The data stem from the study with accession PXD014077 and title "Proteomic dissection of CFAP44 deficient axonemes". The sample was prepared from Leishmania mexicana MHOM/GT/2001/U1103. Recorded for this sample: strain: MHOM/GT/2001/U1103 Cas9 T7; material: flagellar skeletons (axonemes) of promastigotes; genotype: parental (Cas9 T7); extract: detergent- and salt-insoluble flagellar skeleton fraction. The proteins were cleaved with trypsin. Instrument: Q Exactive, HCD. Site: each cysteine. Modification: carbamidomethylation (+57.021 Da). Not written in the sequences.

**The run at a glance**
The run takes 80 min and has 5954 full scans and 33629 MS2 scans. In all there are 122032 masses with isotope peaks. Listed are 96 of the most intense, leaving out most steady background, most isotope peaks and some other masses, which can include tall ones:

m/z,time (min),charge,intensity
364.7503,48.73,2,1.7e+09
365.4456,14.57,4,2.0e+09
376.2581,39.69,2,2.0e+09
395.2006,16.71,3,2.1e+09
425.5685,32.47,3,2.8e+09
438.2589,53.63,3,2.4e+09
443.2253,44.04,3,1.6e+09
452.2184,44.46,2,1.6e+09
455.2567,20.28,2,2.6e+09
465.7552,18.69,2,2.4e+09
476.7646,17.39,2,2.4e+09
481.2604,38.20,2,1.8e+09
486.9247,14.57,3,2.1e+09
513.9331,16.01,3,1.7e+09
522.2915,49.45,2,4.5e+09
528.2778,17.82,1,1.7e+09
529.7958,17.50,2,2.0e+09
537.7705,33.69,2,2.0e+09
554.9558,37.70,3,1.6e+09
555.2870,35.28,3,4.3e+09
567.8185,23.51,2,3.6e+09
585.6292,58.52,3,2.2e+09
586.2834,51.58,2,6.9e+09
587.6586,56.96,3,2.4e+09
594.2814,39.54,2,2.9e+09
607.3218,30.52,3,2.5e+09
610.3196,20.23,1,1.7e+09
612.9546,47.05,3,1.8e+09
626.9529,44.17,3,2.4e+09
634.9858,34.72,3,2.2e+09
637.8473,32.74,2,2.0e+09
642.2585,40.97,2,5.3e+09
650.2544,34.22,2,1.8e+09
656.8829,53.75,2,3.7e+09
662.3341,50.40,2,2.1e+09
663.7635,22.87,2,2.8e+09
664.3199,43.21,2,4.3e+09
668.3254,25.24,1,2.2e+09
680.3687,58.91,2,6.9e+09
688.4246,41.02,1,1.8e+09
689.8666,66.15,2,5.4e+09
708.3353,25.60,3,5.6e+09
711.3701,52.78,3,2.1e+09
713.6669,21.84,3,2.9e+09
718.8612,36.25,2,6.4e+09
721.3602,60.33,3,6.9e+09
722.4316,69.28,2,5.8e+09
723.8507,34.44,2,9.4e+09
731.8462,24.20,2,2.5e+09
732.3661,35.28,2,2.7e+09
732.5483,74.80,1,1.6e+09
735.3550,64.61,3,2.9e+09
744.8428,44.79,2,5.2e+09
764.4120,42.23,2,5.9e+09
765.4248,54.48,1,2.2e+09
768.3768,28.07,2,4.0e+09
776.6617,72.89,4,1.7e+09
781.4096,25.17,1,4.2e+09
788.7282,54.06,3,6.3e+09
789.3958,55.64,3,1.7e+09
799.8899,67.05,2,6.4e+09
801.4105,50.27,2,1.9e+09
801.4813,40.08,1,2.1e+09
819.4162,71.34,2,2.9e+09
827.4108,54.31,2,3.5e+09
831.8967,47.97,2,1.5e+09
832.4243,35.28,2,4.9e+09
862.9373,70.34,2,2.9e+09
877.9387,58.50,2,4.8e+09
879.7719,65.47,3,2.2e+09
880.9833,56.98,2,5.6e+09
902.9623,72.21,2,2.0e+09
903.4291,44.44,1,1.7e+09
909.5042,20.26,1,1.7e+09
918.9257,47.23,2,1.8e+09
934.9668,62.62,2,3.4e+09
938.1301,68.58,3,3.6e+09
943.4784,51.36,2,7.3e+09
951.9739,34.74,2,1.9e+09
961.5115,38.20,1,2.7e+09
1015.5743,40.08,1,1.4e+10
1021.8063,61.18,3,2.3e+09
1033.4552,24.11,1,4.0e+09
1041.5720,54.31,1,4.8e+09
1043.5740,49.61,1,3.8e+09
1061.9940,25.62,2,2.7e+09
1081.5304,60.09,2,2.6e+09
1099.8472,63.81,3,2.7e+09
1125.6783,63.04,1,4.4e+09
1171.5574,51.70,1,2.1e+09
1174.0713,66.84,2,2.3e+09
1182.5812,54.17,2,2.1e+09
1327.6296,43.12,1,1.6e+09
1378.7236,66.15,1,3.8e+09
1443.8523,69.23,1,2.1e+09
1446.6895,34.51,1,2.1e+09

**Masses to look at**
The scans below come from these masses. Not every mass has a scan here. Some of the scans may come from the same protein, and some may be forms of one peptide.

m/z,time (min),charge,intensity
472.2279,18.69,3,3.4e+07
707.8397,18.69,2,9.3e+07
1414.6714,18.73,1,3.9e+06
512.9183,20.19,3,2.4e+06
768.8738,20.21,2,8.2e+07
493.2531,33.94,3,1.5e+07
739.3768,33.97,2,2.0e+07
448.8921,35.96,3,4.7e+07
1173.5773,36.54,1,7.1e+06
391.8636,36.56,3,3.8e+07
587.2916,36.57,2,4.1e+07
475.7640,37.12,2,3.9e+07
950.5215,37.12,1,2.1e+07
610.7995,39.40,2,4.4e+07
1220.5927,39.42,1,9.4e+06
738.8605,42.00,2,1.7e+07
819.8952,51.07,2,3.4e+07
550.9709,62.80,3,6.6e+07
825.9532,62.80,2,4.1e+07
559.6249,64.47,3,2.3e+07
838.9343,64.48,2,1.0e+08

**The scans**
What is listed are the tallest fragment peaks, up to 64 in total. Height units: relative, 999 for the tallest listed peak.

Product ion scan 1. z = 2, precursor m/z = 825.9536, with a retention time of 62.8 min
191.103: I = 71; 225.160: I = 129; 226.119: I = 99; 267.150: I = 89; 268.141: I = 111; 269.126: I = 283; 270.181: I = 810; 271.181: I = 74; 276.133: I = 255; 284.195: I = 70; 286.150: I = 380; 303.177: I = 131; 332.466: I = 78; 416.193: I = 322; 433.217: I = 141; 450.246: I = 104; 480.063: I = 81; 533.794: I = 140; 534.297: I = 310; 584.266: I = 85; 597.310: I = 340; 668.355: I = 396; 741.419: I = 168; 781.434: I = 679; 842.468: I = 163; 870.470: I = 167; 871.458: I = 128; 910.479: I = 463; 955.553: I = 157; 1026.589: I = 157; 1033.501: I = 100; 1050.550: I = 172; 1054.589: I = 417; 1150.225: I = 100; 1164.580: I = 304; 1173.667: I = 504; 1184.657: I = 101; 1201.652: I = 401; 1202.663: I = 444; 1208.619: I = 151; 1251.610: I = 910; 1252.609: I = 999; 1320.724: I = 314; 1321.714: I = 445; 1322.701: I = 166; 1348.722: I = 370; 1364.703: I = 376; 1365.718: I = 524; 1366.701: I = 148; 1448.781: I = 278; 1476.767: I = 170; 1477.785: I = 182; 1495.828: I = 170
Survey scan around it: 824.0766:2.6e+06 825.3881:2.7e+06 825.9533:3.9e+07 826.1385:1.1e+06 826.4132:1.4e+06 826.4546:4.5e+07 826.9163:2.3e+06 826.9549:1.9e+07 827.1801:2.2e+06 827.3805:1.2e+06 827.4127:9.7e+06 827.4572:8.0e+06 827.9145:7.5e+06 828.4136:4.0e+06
Interpretation: VGILSDRELAFFQR
Confidence: 99%
Assignments: 270.18 b3, 276.13 internal-FQ, 284.20 internal-GIL, 286.15 y2-NH3, 303.18 y2, 433.22 y3-NH3, 450.25 y3, 533.79 y8^2, 597.31 y4, 668.36 y5, 741.42 b7, 781.43 y6, 842.47 a8, 870.47 b8, 910.48 y7, 1026.59 a10, 1054.59 b10, 1164.58 y9-NH3, 1173.67 a11, 1201.65 b11, 1202.66 b11 M+1, 1251.61 y10-NH3, 1252.61 y10-NH3 M+1, 1320.72 a12, 1348.72 b12, 1364.70 y11-NH3, 1365.72 y11-NH3 M+1, 1448.78 a13, 1476.77 b13, 1477.79 y12-NH3

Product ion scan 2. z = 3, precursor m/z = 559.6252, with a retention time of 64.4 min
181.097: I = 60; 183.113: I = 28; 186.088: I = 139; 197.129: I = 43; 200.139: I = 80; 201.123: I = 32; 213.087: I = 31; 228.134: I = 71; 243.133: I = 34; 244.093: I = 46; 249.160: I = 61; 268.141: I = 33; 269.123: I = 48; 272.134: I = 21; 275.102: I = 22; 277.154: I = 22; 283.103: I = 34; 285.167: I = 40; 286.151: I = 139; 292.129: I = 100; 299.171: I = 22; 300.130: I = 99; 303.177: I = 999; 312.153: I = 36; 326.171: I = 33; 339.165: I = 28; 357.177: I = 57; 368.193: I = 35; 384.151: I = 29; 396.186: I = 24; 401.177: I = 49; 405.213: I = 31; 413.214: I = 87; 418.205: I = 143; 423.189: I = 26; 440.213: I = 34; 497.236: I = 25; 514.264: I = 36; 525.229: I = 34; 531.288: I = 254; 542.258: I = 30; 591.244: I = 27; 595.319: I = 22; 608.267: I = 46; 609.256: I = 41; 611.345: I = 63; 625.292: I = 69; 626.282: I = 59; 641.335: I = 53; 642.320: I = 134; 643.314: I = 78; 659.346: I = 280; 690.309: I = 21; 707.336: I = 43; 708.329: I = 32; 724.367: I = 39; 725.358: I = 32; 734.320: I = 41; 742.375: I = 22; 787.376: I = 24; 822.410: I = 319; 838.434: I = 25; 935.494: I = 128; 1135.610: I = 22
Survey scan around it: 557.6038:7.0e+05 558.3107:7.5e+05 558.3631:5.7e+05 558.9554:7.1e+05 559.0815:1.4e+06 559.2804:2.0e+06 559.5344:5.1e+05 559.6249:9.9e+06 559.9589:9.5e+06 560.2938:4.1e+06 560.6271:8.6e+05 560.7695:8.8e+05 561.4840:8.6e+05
Interpretation: NANLETVLYQIDQR
Confidence: 99%
Assignments: 183.11 internal-TV-H2O, 186.09 b2, 200.14 internal-NL-CO, 201.12 internal-TV, 228.13 internal-NL, 243.13 internal-LE, 244.09 internal-DQ, 249.16 internal-LY-CO, 272.13 a3, 277.15 internal-LY, 283.10 b3-NH3, 285.17 y2-H2O, 286.15 y2-NH3, 292.13 internal-YQ, 299.17 internal-ANL, 300.13 b3, 303.18 y2, 339.17 internal-NLE-H2O, 357.18 internal-NLE, 396.19 b4-NH3, 401.18 y3-NH3, 405.21 internal-LYQ, 413.21 b4, 418.21 y3, 514.26 y4-NH3, 525.23 b5-NH3, 531.29 y4, 542.26 b5, 625.29 b6-H2O, 626.28 b6-NH3, 641.34 y5-H2O, 642.32 y5-NH3, 659.35 y5, 724.37 b7-H2O, 742.38 b7, 822.41 y6, 838.43 b8-NH3, 935.49 y7, 1135.61 y9

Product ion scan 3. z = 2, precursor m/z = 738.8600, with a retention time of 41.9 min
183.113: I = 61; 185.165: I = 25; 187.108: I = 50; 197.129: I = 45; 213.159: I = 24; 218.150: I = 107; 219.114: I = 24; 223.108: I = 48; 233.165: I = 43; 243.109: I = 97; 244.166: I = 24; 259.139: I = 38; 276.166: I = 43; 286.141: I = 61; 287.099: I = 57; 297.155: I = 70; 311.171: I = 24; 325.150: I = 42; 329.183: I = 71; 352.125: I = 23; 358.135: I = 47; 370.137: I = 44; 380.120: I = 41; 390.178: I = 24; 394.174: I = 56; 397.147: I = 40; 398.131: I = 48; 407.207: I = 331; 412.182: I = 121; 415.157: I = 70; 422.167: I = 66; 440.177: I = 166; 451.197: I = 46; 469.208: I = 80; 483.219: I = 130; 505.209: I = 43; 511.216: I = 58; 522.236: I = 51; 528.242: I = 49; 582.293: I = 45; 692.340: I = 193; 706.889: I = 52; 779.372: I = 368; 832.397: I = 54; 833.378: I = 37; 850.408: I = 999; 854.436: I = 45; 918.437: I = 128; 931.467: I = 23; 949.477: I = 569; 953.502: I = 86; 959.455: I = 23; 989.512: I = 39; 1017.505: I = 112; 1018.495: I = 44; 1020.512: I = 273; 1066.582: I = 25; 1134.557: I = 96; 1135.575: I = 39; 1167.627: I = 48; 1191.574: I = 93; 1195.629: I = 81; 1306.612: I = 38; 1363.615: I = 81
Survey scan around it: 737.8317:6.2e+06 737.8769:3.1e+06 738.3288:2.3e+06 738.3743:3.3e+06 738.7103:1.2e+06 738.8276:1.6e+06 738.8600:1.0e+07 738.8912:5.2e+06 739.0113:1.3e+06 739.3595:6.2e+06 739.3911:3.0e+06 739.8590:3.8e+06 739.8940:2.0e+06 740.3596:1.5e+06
Interpretation: IGN[Deamidated]GNAVASGLDMTR
Confidence: 99%
Assignments: 243.11 internal-GNA, 259.14 y2-NH3, 276.17 y2, 286.14 b3, 287.10 internal-N[Deamidated]GN, 325.15 b4-H2O, 329.18 internal-AVAS, 358.14 internal-N[Deamidated]GNA, 390.18 y3-NH3, 407.21 y3, 440.18 b5-NH3, 505.21 y4-NH3, 511.22 b6-NH3, 522.24 y4, 528.24 b6, 692.34 y6, 779.37 y7, 832.40 y8-H2O, 833.38 y8-NH3, 850.41 y8, 931.47 y9-H2O, 949.48 y9, 1020.51 y10, 1134.56 y11, 1191.57 y12, 1306.61 y13, 1363.62 y14

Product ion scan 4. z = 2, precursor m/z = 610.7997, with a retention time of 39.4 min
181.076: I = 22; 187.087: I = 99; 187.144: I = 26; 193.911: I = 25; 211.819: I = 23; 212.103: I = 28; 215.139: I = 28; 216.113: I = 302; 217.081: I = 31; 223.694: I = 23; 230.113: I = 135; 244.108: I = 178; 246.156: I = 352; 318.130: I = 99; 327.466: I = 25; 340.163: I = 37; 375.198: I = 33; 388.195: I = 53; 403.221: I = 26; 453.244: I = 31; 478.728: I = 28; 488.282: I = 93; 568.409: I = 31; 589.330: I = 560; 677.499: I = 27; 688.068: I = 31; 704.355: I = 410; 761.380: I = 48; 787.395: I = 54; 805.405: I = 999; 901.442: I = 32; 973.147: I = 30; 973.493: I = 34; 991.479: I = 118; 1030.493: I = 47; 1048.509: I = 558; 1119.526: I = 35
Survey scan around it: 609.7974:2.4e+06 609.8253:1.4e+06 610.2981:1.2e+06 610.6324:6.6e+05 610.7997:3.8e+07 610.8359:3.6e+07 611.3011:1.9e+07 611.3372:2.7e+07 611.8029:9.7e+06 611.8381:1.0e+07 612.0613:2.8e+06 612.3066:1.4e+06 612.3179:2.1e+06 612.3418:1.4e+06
Interpretation: TAGWTDTIEAR
Confidence: 99%
Assignments: 187.14 internal-TI-CO, 212.10 b3-H2O, 215.14 internal-TI, 216.11 internal-GW-CO, 217.08 internal-TD, 230.11 b3, 244.11 internal-GW, 246.16 y2, 318.13 internal-TDT, 375.20 y3, 488.28 y4, 589.33 y5, 704.36 y6, 787.40 y7-H2O, 805.41 y7, 991.48 y8, 1030.49 y9-H2O, 1048.51 y9

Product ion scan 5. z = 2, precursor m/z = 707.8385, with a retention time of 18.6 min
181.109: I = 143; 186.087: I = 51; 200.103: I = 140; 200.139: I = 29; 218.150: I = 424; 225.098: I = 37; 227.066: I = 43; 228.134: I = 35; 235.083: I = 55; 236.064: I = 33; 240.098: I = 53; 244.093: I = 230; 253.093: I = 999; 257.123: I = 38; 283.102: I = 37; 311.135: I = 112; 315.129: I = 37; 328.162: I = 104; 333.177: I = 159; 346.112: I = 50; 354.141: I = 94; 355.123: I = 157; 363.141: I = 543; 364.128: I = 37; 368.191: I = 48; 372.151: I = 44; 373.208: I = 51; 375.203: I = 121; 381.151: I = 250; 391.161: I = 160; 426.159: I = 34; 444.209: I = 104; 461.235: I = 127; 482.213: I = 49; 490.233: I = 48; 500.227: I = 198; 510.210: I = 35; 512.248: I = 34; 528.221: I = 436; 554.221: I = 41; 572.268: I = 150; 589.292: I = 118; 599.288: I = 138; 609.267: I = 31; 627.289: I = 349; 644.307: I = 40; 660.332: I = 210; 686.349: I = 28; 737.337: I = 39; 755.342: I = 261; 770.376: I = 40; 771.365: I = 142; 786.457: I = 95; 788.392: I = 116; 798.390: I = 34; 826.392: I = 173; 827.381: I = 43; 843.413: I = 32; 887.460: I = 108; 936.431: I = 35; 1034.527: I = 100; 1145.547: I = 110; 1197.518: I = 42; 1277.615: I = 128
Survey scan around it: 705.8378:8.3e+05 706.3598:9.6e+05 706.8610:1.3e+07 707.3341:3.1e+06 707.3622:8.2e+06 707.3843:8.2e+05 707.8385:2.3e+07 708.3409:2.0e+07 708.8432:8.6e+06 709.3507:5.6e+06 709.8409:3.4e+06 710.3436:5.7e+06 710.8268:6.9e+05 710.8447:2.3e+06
Interpretation: HDQFVQAQQDAK
Confidence: 99%
Assignments: 200.10 internal-QA, 200.14 y2-H2O, 218.15 y2, 225.10 a2, 228.13 internal-VQ, 235.08 b2-H2O, 244.09 internal-DQ, 253.09 b2, 257.12 internal-QQ, 315.13 internal-QDA, 328.16 internal-QAQ, 333.18 y3, 363.14 b3-H2O, 364.13 b3-NH3, 372.15 internal-QQD, 375.20 internal-QFV, 381.15 b3, 391.16 internal-DQF, 444.21 y4-NH3, 461.24 y4, 490.23 internal-DQFV, 500.23 a4, 510.21 b4-H2O, 528.22 b4, 572.27 y5-NH3, 589.29 y5, 627.29 b5, 660.33 y6, 737.34 b6-H2O, 755.34 b6, 770.38 y7-H2O, 771.37 y7-NH3, 788.39 y7, 798.39 a7, 826.39 b7, 887.46 y8, 936.43 b8-H2O, 1034.53 y9, 1145.55 y10-NH3, 1197.52 b10, 1277.62 y11

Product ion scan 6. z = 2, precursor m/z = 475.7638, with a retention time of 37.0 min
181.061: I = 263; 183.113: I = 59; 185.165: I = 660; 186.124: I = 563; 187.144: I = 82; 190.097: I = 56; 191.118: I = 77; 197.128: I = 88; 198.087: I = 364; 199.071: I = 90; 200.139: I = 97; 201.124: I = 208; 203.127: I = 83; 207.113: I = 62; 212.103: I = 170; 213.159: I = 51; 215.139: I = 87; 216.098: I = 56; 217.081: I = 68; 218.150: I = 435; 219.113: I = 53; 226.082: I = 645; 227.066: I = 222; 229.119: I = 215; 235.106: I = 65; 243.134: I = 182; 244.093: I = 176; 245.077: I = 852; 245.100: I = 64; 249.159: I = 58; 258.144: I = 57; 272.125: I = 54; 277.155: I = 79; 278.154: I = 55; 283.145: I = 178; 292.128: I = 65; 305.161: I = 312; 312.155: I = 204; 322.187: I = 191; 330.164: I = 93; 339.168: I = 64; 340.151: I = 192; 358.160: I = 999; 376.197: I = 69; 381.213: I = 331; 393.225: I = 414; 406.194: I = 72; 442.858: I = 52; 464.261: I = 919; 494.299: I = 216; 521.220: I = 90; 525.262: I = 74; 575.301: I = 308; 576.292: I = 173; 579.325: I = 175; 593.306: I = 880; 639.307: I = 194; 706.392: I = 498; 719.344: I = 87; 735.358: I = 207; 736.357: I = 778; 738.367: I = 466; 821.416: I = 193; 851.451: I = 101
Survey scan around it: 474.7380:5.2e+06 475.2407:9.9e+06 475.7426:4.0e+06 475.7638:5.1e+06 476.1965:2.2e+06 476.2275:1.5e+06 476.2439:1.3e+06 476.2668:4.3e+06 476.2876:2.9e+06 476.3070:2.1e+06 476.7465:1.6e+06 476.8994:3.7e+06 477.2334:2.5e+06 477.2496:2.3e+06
Interpretation: VLDELYAK
Confidence: 99%
Assignments: 185.17 a2, 200.14 y2-H2O, 201.12 y2-NH3, 213.16 b2, 218.15 y2, 381.21 y3, 494.30 y4, 738.37 y6, 851.45 y7
Further peaks fit a co-eluting peptide: QDIEAAFR/2 at m/z 475.24, with 244.09 b2, 322.19 y2, 393.23 y3, 464.26 y4, 593.31 y5, 706.39 y6, 821.42 y7

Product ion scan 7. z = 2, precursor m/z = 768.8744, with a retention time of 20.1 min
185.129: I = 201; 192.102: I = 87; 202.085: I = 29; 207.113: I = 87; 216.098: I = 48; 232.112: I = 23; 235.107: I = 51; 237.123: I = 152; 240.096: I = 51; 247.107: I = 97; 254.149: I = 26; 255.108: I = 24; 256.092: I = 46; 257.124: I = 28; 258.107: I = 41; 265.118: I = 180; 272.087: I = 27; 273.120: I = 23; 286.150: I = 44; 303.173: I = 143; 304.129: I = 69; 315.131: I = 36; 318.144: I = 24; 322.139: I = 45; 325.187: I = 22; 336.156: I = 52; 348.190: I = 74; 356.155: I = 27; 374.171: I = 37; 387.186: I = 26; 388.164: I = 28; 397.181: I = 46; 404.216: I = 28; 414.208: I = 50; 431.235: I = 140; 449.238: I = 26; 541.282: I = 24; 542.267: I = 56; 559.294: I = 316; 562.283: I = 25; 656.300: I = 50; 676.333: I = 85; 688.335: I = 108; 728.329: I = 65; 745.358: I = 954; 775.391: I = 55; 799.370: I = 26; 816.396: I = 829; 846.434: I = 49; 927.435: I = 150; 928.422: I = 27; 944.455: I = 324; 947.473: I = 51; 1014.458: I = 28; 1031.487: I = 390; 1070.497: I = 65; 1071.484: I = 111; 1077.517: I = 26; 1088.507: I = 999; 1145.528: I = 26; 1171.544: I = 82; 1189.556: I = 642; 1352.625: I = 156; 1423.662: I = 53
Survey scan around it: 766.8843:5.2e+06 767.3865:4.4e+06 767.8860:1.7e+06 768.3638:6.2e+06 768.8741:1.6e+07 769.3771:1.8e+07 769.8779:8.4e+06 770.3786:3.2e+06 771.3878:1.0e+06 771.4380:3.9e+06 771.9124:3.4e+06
Interpretation: LAYTGSQAGEQQQR
Confidence: 99%
Assignments: 185.13 b2, 207.11 internal-AY-CO, 216.10 internal-SQ, 235.11 internal-AY, 237.12 internal-YT-CO, 240.10 internal-EQ-H2O, 247.11 internal-YT-H2O, 255.11 internal-GSQ-H2O, 257.12 internal-QQ, 258.11 internal-EQ, 265.12 internal-YT, 273.12 internal-GSQ, 286.15 y2-NH3, 304.13 internal-YTG-H2O, 315.13 internal-GEQ, 318.14 internal-AYT-H2O, 322.14 internal-YTG, 336.16 internal-AYT, 348.19 b3, 414.21 y3-NH3, 431.24 y3, 449.24 b4, 541.28 y4-H2O, 542.27 y4-NH3, 559.29 y4, 688.34 y5, 728.33 y6-NH3, 745.36 y6, 799.37 y7-NH3, 816.40 y7, 927.44 y8-NH3, 944.46 y8, 1014.46 y9-NH3, 1031.49 y9, 1070.50 y10-H2O, 1071.48 y10-NH3, 1088.51 y10, 1171.54 y11-H2O, 1189.56 y11, 1352.63 y12, 1423.66 y13

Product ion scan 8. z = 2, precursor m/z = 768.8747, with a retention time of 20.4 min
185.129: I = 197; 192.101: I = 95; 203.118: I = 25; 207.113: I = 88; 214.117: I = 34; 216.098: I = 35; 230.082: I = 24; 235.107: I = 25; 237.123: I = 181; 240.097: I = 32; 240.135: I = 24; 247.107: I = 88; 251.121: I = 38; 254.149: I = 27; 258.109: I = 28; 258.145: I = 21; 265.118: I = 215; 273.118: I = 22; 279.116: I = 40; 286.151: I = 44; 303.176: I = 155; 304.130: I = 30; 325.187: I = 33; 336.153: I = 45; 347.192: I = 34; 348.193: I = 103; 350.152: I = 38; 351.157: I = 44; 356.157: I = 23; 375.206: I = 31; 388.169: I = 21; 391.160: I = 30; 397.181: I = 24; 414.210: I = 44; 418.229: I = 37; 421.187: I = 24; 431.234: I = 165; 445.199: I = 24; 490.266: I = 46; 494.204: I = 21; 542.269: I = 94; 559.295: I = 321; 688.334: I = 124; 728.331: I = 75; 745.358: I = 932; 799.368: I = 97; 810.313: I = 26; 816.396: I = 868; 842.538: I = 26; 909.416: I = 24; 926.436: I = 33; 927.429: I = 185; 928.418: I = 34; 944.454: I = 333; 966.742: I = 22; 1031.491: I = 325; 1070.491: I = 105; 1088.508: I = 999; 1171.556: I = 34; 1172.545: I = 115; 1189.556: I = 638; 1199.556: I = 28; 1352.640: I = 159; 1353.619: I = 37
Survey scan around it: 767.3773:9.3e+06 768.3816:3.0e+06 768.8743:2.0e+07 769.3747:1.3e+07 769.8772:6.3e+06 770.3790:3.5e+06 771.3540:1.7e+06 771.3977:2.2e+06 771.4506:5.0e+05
Same precursor as scan 7 and at about the same time. Recurring here: that scan's y4, y5, y6, y7, y8, y9, y10 and y11.
Interpretation: LAYTGSQAGEQQQR
Confidence: 99%
Assignments: 185.13 b2, 207.11 internal-AY-CO, 216.10 internal-SQ, 235.11 internal-AY, 237.12 internal-YT-CO, 240.10 internal-EQ-H2O, 247.11 internal-YT-H2O, 258.11 internal-EQ, 265.12 internal-YT, 273.12 internal-GSQ, 286.15 y2-NH3, 303.18 y2, 336.15 internal-AYT, 348.19 b3, 414.21 y3-NH3, 431.23 y3, 542.27 y4-NH3, 559.30 y4, 688.33 y5, 728.33 y6-NH3, 745.36 y6, 799.37 y7-NH3, 816.40 y7, 926.44 y8-H2O, 927.43 y8-NH3, 944.45 y8, 1031.49 y9, 1070.49 y10-H2O, 1088.51 y10, 1171.56 y11-H2O, 1172.55 y11-NH3, 1189.56 y11

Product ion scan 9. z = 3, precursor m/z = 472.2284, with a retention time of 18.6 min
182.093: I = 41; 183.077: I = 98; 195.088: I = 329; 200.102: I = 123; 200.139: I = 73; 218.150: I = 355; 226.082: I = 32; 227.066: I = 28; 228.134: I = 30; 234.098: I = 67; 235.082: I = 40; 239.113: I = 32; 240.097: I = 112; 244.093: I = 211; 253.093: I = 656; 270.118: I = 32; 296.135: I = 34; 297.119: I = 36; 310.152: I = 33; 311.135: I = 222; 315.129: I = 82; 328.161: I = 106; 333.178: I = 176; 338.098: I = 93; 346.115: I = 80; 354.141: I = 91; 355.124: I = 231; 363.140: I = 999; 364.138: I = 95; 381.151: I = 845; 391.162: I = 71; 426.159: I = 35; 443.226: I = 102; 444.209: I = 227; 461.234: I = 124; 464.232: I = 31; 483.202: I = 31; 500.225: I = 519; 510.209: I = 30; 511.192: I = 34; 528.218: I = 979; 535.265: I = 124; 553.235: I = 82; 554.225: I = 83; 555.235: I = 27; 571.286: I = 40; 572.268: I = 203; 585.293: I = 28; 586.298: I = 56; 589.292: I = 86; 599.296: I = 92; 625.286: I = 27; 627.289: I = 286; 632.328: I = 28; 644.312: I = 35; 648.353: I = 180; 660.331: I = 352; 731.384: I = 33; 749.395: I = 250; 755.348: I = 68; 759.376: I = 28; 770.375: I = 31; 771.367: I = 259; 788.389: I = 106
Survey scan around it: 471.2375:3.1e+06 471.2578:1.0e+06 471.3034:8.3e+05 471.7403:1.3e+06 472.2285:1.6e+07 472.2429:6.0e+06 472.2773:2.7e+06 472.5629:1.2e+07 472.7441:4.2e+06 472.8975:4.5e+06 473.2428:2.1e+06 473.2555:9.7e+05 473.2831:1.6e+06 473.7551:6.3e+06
The same neutral mass as scan 5, in a different charge state and at about the same time. Recurring here: that scan's b5, b6, y2, y3, y4, y5, y6 and y7.
Interpretation: HDQFVQAQQDAK
Confidence: 99%
Assignments: 200.10 internal-QA, 200.14 y2-H2O, 218.15 y2, 228.13 internal-VQ, 235.08 b2-H2O, 244.09 internal-DQ, 253.09 b2, 315.13 internal-QDA, 328.16 internal-QAQ, 333.18 y3, 363.14 b3-H2O, 381.15 b3, 391.16 internal-DQF, 443.23 y4-H2O, 444.21 y4-NH3, 461.23 y4, 500.23 a4, 510.21 b4-H2O, 511.19 b4-NH3, 528.22 b4, 571.29 y5-H2O, 572.27 y5-NH3, 589.29 y5, 599.30 a5, 627.29 b5, 660.33 y6, 755.35 b6, 770.38 y7-H2O, 771.37 y7-NH3, 788.39 y7

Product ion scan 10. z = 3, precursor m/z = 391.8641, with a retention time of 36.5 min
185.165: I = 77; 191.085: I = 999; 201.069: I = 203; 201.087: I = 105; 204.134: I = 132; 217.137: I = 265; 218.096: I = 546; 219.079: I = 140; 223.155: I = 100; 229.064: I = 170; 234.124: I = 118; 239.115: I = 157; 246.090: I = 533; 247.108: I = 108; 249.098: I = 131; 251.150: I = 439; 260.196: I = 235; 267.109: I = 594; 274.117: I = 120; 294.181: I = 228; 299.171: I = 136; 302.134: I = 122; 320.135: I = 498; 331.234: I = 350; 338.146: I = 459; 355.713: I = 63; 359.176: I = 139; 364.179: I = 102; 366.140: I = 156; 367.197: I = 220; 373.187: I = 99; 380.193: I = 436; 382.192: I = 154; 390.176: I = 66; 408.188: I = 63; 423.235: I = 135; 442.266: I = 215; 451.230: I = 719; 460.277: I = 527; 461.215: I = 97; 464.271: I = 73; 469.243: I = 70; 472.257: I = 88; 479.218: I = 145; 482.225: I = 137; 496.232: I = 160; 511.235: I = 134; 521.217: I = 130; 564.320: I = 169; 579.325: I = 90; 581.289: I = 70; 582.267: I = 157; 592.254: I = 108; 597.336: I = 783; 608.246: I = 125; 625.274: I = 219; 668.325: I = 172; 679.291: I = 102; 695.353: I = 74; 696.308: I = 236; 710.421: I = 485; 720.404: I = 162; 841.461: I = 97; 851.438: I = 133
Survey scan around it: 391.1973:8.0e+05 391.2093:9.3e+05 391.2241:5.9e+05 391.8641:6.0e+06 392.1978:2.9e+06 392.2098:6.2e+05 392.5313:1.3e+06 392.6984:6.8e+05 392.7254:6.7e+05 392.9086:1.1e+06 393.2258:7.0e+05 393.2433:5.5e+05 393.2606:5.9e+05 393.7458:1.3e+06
Interpretation: SMNMLHEALK
Confidence: 99%
Assignments: 191.09 a2, 201.07 b2-H2O, 219.08 b2, 260.20 y2, 299.17 y5^2, 320.14 internal-HEA-H2O, 331.23 y3, 338.15 internal-HEA, 355.71 y6^2, 359.18 internal-NML, 380.19 internal-LHE, 382.19 internal-MLH, 442.27 y4-H2O, 451.23 internal-LHEA, 460.28 y4, 496.23 internal-NMLH, 511.24 internal-MLHE, 579.33 y5-H2O, 597.34 y5, 710.42 y6, 841.46 y7

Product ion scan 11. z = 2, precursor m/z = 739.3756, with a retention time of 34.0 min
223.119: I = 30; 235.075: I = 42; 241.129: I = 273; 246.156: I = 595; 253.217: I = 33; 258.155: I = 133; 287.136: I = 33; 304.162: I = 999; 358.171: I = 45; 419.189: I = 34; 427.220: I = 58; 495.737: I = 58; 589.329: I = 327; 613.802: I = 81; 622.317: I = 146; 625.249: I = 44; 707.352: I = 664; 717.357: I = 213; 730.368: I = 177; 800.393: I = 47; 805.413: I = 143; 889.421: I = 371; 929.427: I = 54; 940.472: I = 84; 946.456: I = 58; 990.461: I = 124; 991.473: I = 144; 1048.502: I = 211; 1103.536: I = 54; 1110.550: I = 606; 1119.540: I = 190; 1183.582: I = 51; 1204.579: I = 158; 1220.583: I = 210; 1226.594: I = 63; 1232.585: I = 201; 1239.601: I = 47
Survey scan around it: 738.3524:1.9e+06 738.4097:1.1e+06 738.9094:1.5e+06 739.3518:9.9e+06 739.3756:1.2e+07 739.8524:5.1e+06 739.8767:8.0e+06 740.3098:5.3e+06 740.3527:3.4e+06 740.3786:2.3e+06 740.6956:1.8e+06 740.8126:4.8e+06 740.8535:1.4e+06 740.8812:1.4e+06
Against scan 4, the neutral mass is about 257.15 Da heavier. Recurring here: scan 4's y2, y5, y8 and y9.
Interpretation: TRTAGWTDTIEAR
Confidence: 99%
Assignments: 241.13 b2-NH3, 246.16 y2, 258.16 b2, 358.17 y3-NH3, 495.74 b9^2, 589.33 y5, 730.37 precursor-H2O^2, 889.42 b8, 990.46 b9, 991.47 y8, 1048.50 y9, 1103.54 b10, 1119.54 y10, 1220.58 y11, 1232.59 b11

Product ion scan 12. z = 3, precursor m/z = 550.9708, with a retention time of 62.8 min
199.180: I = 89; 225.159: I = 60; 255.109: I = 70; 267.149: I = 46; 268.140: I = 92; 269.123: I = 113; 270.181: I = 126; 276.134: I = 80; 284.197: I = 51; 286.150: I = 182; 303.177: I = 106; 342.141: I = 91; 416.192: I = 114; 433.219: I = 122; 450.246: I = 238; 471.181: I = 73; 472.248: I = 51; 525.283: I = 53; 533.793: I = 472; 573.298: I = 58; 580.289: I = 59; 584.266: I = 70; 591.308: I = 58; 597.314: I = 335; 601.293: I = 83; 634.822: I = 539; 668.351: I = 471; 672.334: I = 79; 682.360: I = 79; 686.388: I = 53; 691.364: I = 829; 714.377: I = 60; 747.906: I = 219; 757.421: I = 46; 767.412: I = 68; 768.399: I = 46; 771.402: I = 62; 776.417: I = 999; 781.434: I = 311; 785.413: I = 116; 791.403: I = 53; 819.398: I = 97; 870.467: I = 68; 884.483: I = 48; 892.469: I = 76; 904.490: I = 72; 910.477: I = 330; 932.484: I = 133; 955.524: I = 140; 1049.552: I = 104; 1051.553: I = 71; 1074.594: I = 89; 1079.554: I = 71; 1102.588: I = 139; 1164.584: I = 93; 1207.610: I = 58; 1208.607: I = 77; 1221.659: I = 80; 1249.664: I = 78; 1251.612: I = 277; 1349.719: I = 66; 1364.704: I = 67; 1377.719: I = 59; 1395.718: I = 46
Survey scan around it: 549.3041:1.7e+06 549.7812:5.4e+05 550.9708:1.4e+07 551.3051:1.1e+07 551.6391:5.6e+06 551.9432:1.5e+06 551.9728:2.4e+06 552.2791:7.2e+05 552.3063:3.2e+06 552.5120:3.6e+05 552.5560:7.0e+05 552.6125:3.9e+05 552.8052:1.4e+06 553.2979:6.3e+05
Same neutral mass as scan 1, in a different charge state and at about the same time. Recurring here: that scan's b8, y2, y3, y4, y5, y6, y7 and y8^2.
Interpretation: VGILSDRELAFFQR
Confidence: 99%
Assignments: 270.18 b3, 276.13 internal-FQ, 284.20 internal-GIL, 286.15 y2-NH3, 303.18 y2, 433.22 y3-NH3, 450.25 y3, 472.25 internal-LSDR, 525.28 y8-NH3^2, 533.79 y8^2, 580.29 y4-NH3, 591.31 y9^2, 597.31 y4, 634.82 y10^2, 668.35 y5, 682.36 y11-H2O^2, 691.36 y11^2, 747.91 y12^2, 767.41 y13-H2O^2, 776.42 y13^2, 781.43 y6, 870.47 b8, 892.47 y7-H2O, 910.48 y7, 1049.55 y8-NH3, 1164.58 y9-NH3, 1251.61 y10-NH3, 1364.70 y11-NH3

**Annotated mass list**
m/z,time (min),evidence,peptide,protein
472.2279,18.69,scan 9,HDQFVQAQQDAK,Trichohyalin-plectin-homology domain-containing protein (E9APD5)
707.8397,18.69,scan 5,HDQFVQAQQDAK,Trichohyalin-plectin-homology domain-containing protein (E9APD5)
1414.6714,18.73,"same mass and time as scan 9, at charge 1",HDQFVQAQQDAK,Trichohyalin-plectin-homology domain-containing protein (E9APD5)
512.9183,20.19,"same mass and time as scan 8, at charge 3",LAYTGSQAGEQQQR,Trichohyalin-plectin-homology domain-containing protein (E9APD5)
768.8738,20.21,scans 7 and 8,LAYTGSQAGEQQQR,Trichohyalin-plectin-homology domain-containing protein (E9APD5)
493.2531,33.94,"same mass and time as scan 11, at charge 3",TRTAGWTDTIEAR,Trichohyalin-plectin-homology domain-containing protein (E9APD5)
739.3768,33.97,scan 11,TRTAGWTDTIEAR,Trichohyalin-plectin-homology domain-containing protein (E9APD5)
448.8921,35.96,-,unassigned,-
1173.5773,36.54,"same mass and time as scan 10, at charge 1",SMNMLHEALK,Trichohyalin-plectin-homology domain-containing protein (E9APD5)
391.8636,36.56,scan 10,SMNMLHEALK,Trichohyalin-plectin-homology domain-containing protein (E9APD5)
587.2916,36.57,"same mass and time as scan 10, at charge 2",SMNMLHEALK,Trichohyalin-plectin-homology domain-containing protein (E9APD5)
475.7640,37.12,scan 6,VLDELYAK,Trichohyalin-plectin-homology domain-containing protein (E9APD5)
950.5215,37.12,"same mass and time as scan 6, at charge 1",VLDELYAK,Trichohyalin-plectin-homology domain-containing protein (E9APD5)
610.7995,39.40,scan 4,TAGWTDTIEAR,Trichohyalin-plectin-homology domain-containing protein (E9APD5)
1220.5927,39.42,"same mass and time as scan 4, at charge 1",TAGWTDTIEAR,Trichohyalin-plectin-homology domain-containing protein (E9APD5)
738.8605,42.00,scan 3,IGN[Deamidated]GNAVASGLDMTR,Trichohyalin-plectin-homology domain-containing protein (E9APD5)
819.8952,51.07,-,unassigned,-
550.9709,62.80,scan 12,VGILSDRELAFFQR,Trichohyalin-plectin-homology domain-containing protein (E9APD5)
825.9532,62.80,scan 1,VGILSDRELAFFQR,Trichohyalin-plectin-homology domain-containing protein (E9APD5)
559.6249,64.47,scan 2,NANLETVLYQIDQR,Trichohyalin-plectin-homology domain-containing protein (E9APD5)
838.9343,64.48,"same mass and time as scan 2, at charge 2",NANLETVLYQIDQR,Trichohyalin-plectin-homology domain-containing protein (E9APD5)

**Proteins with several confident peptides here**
- Scans 1, 2, 3, 4, 5, 6, 7, 8, 9, 10, 11 and 12: 9 peptides of Trichohyalin-plectin-homology domain-containing protein (LMXM_13_1110, E9APD5). These scans cover residues 14-56, 72-96, 105-112, 141-150 and 204-217 of its 516 residues.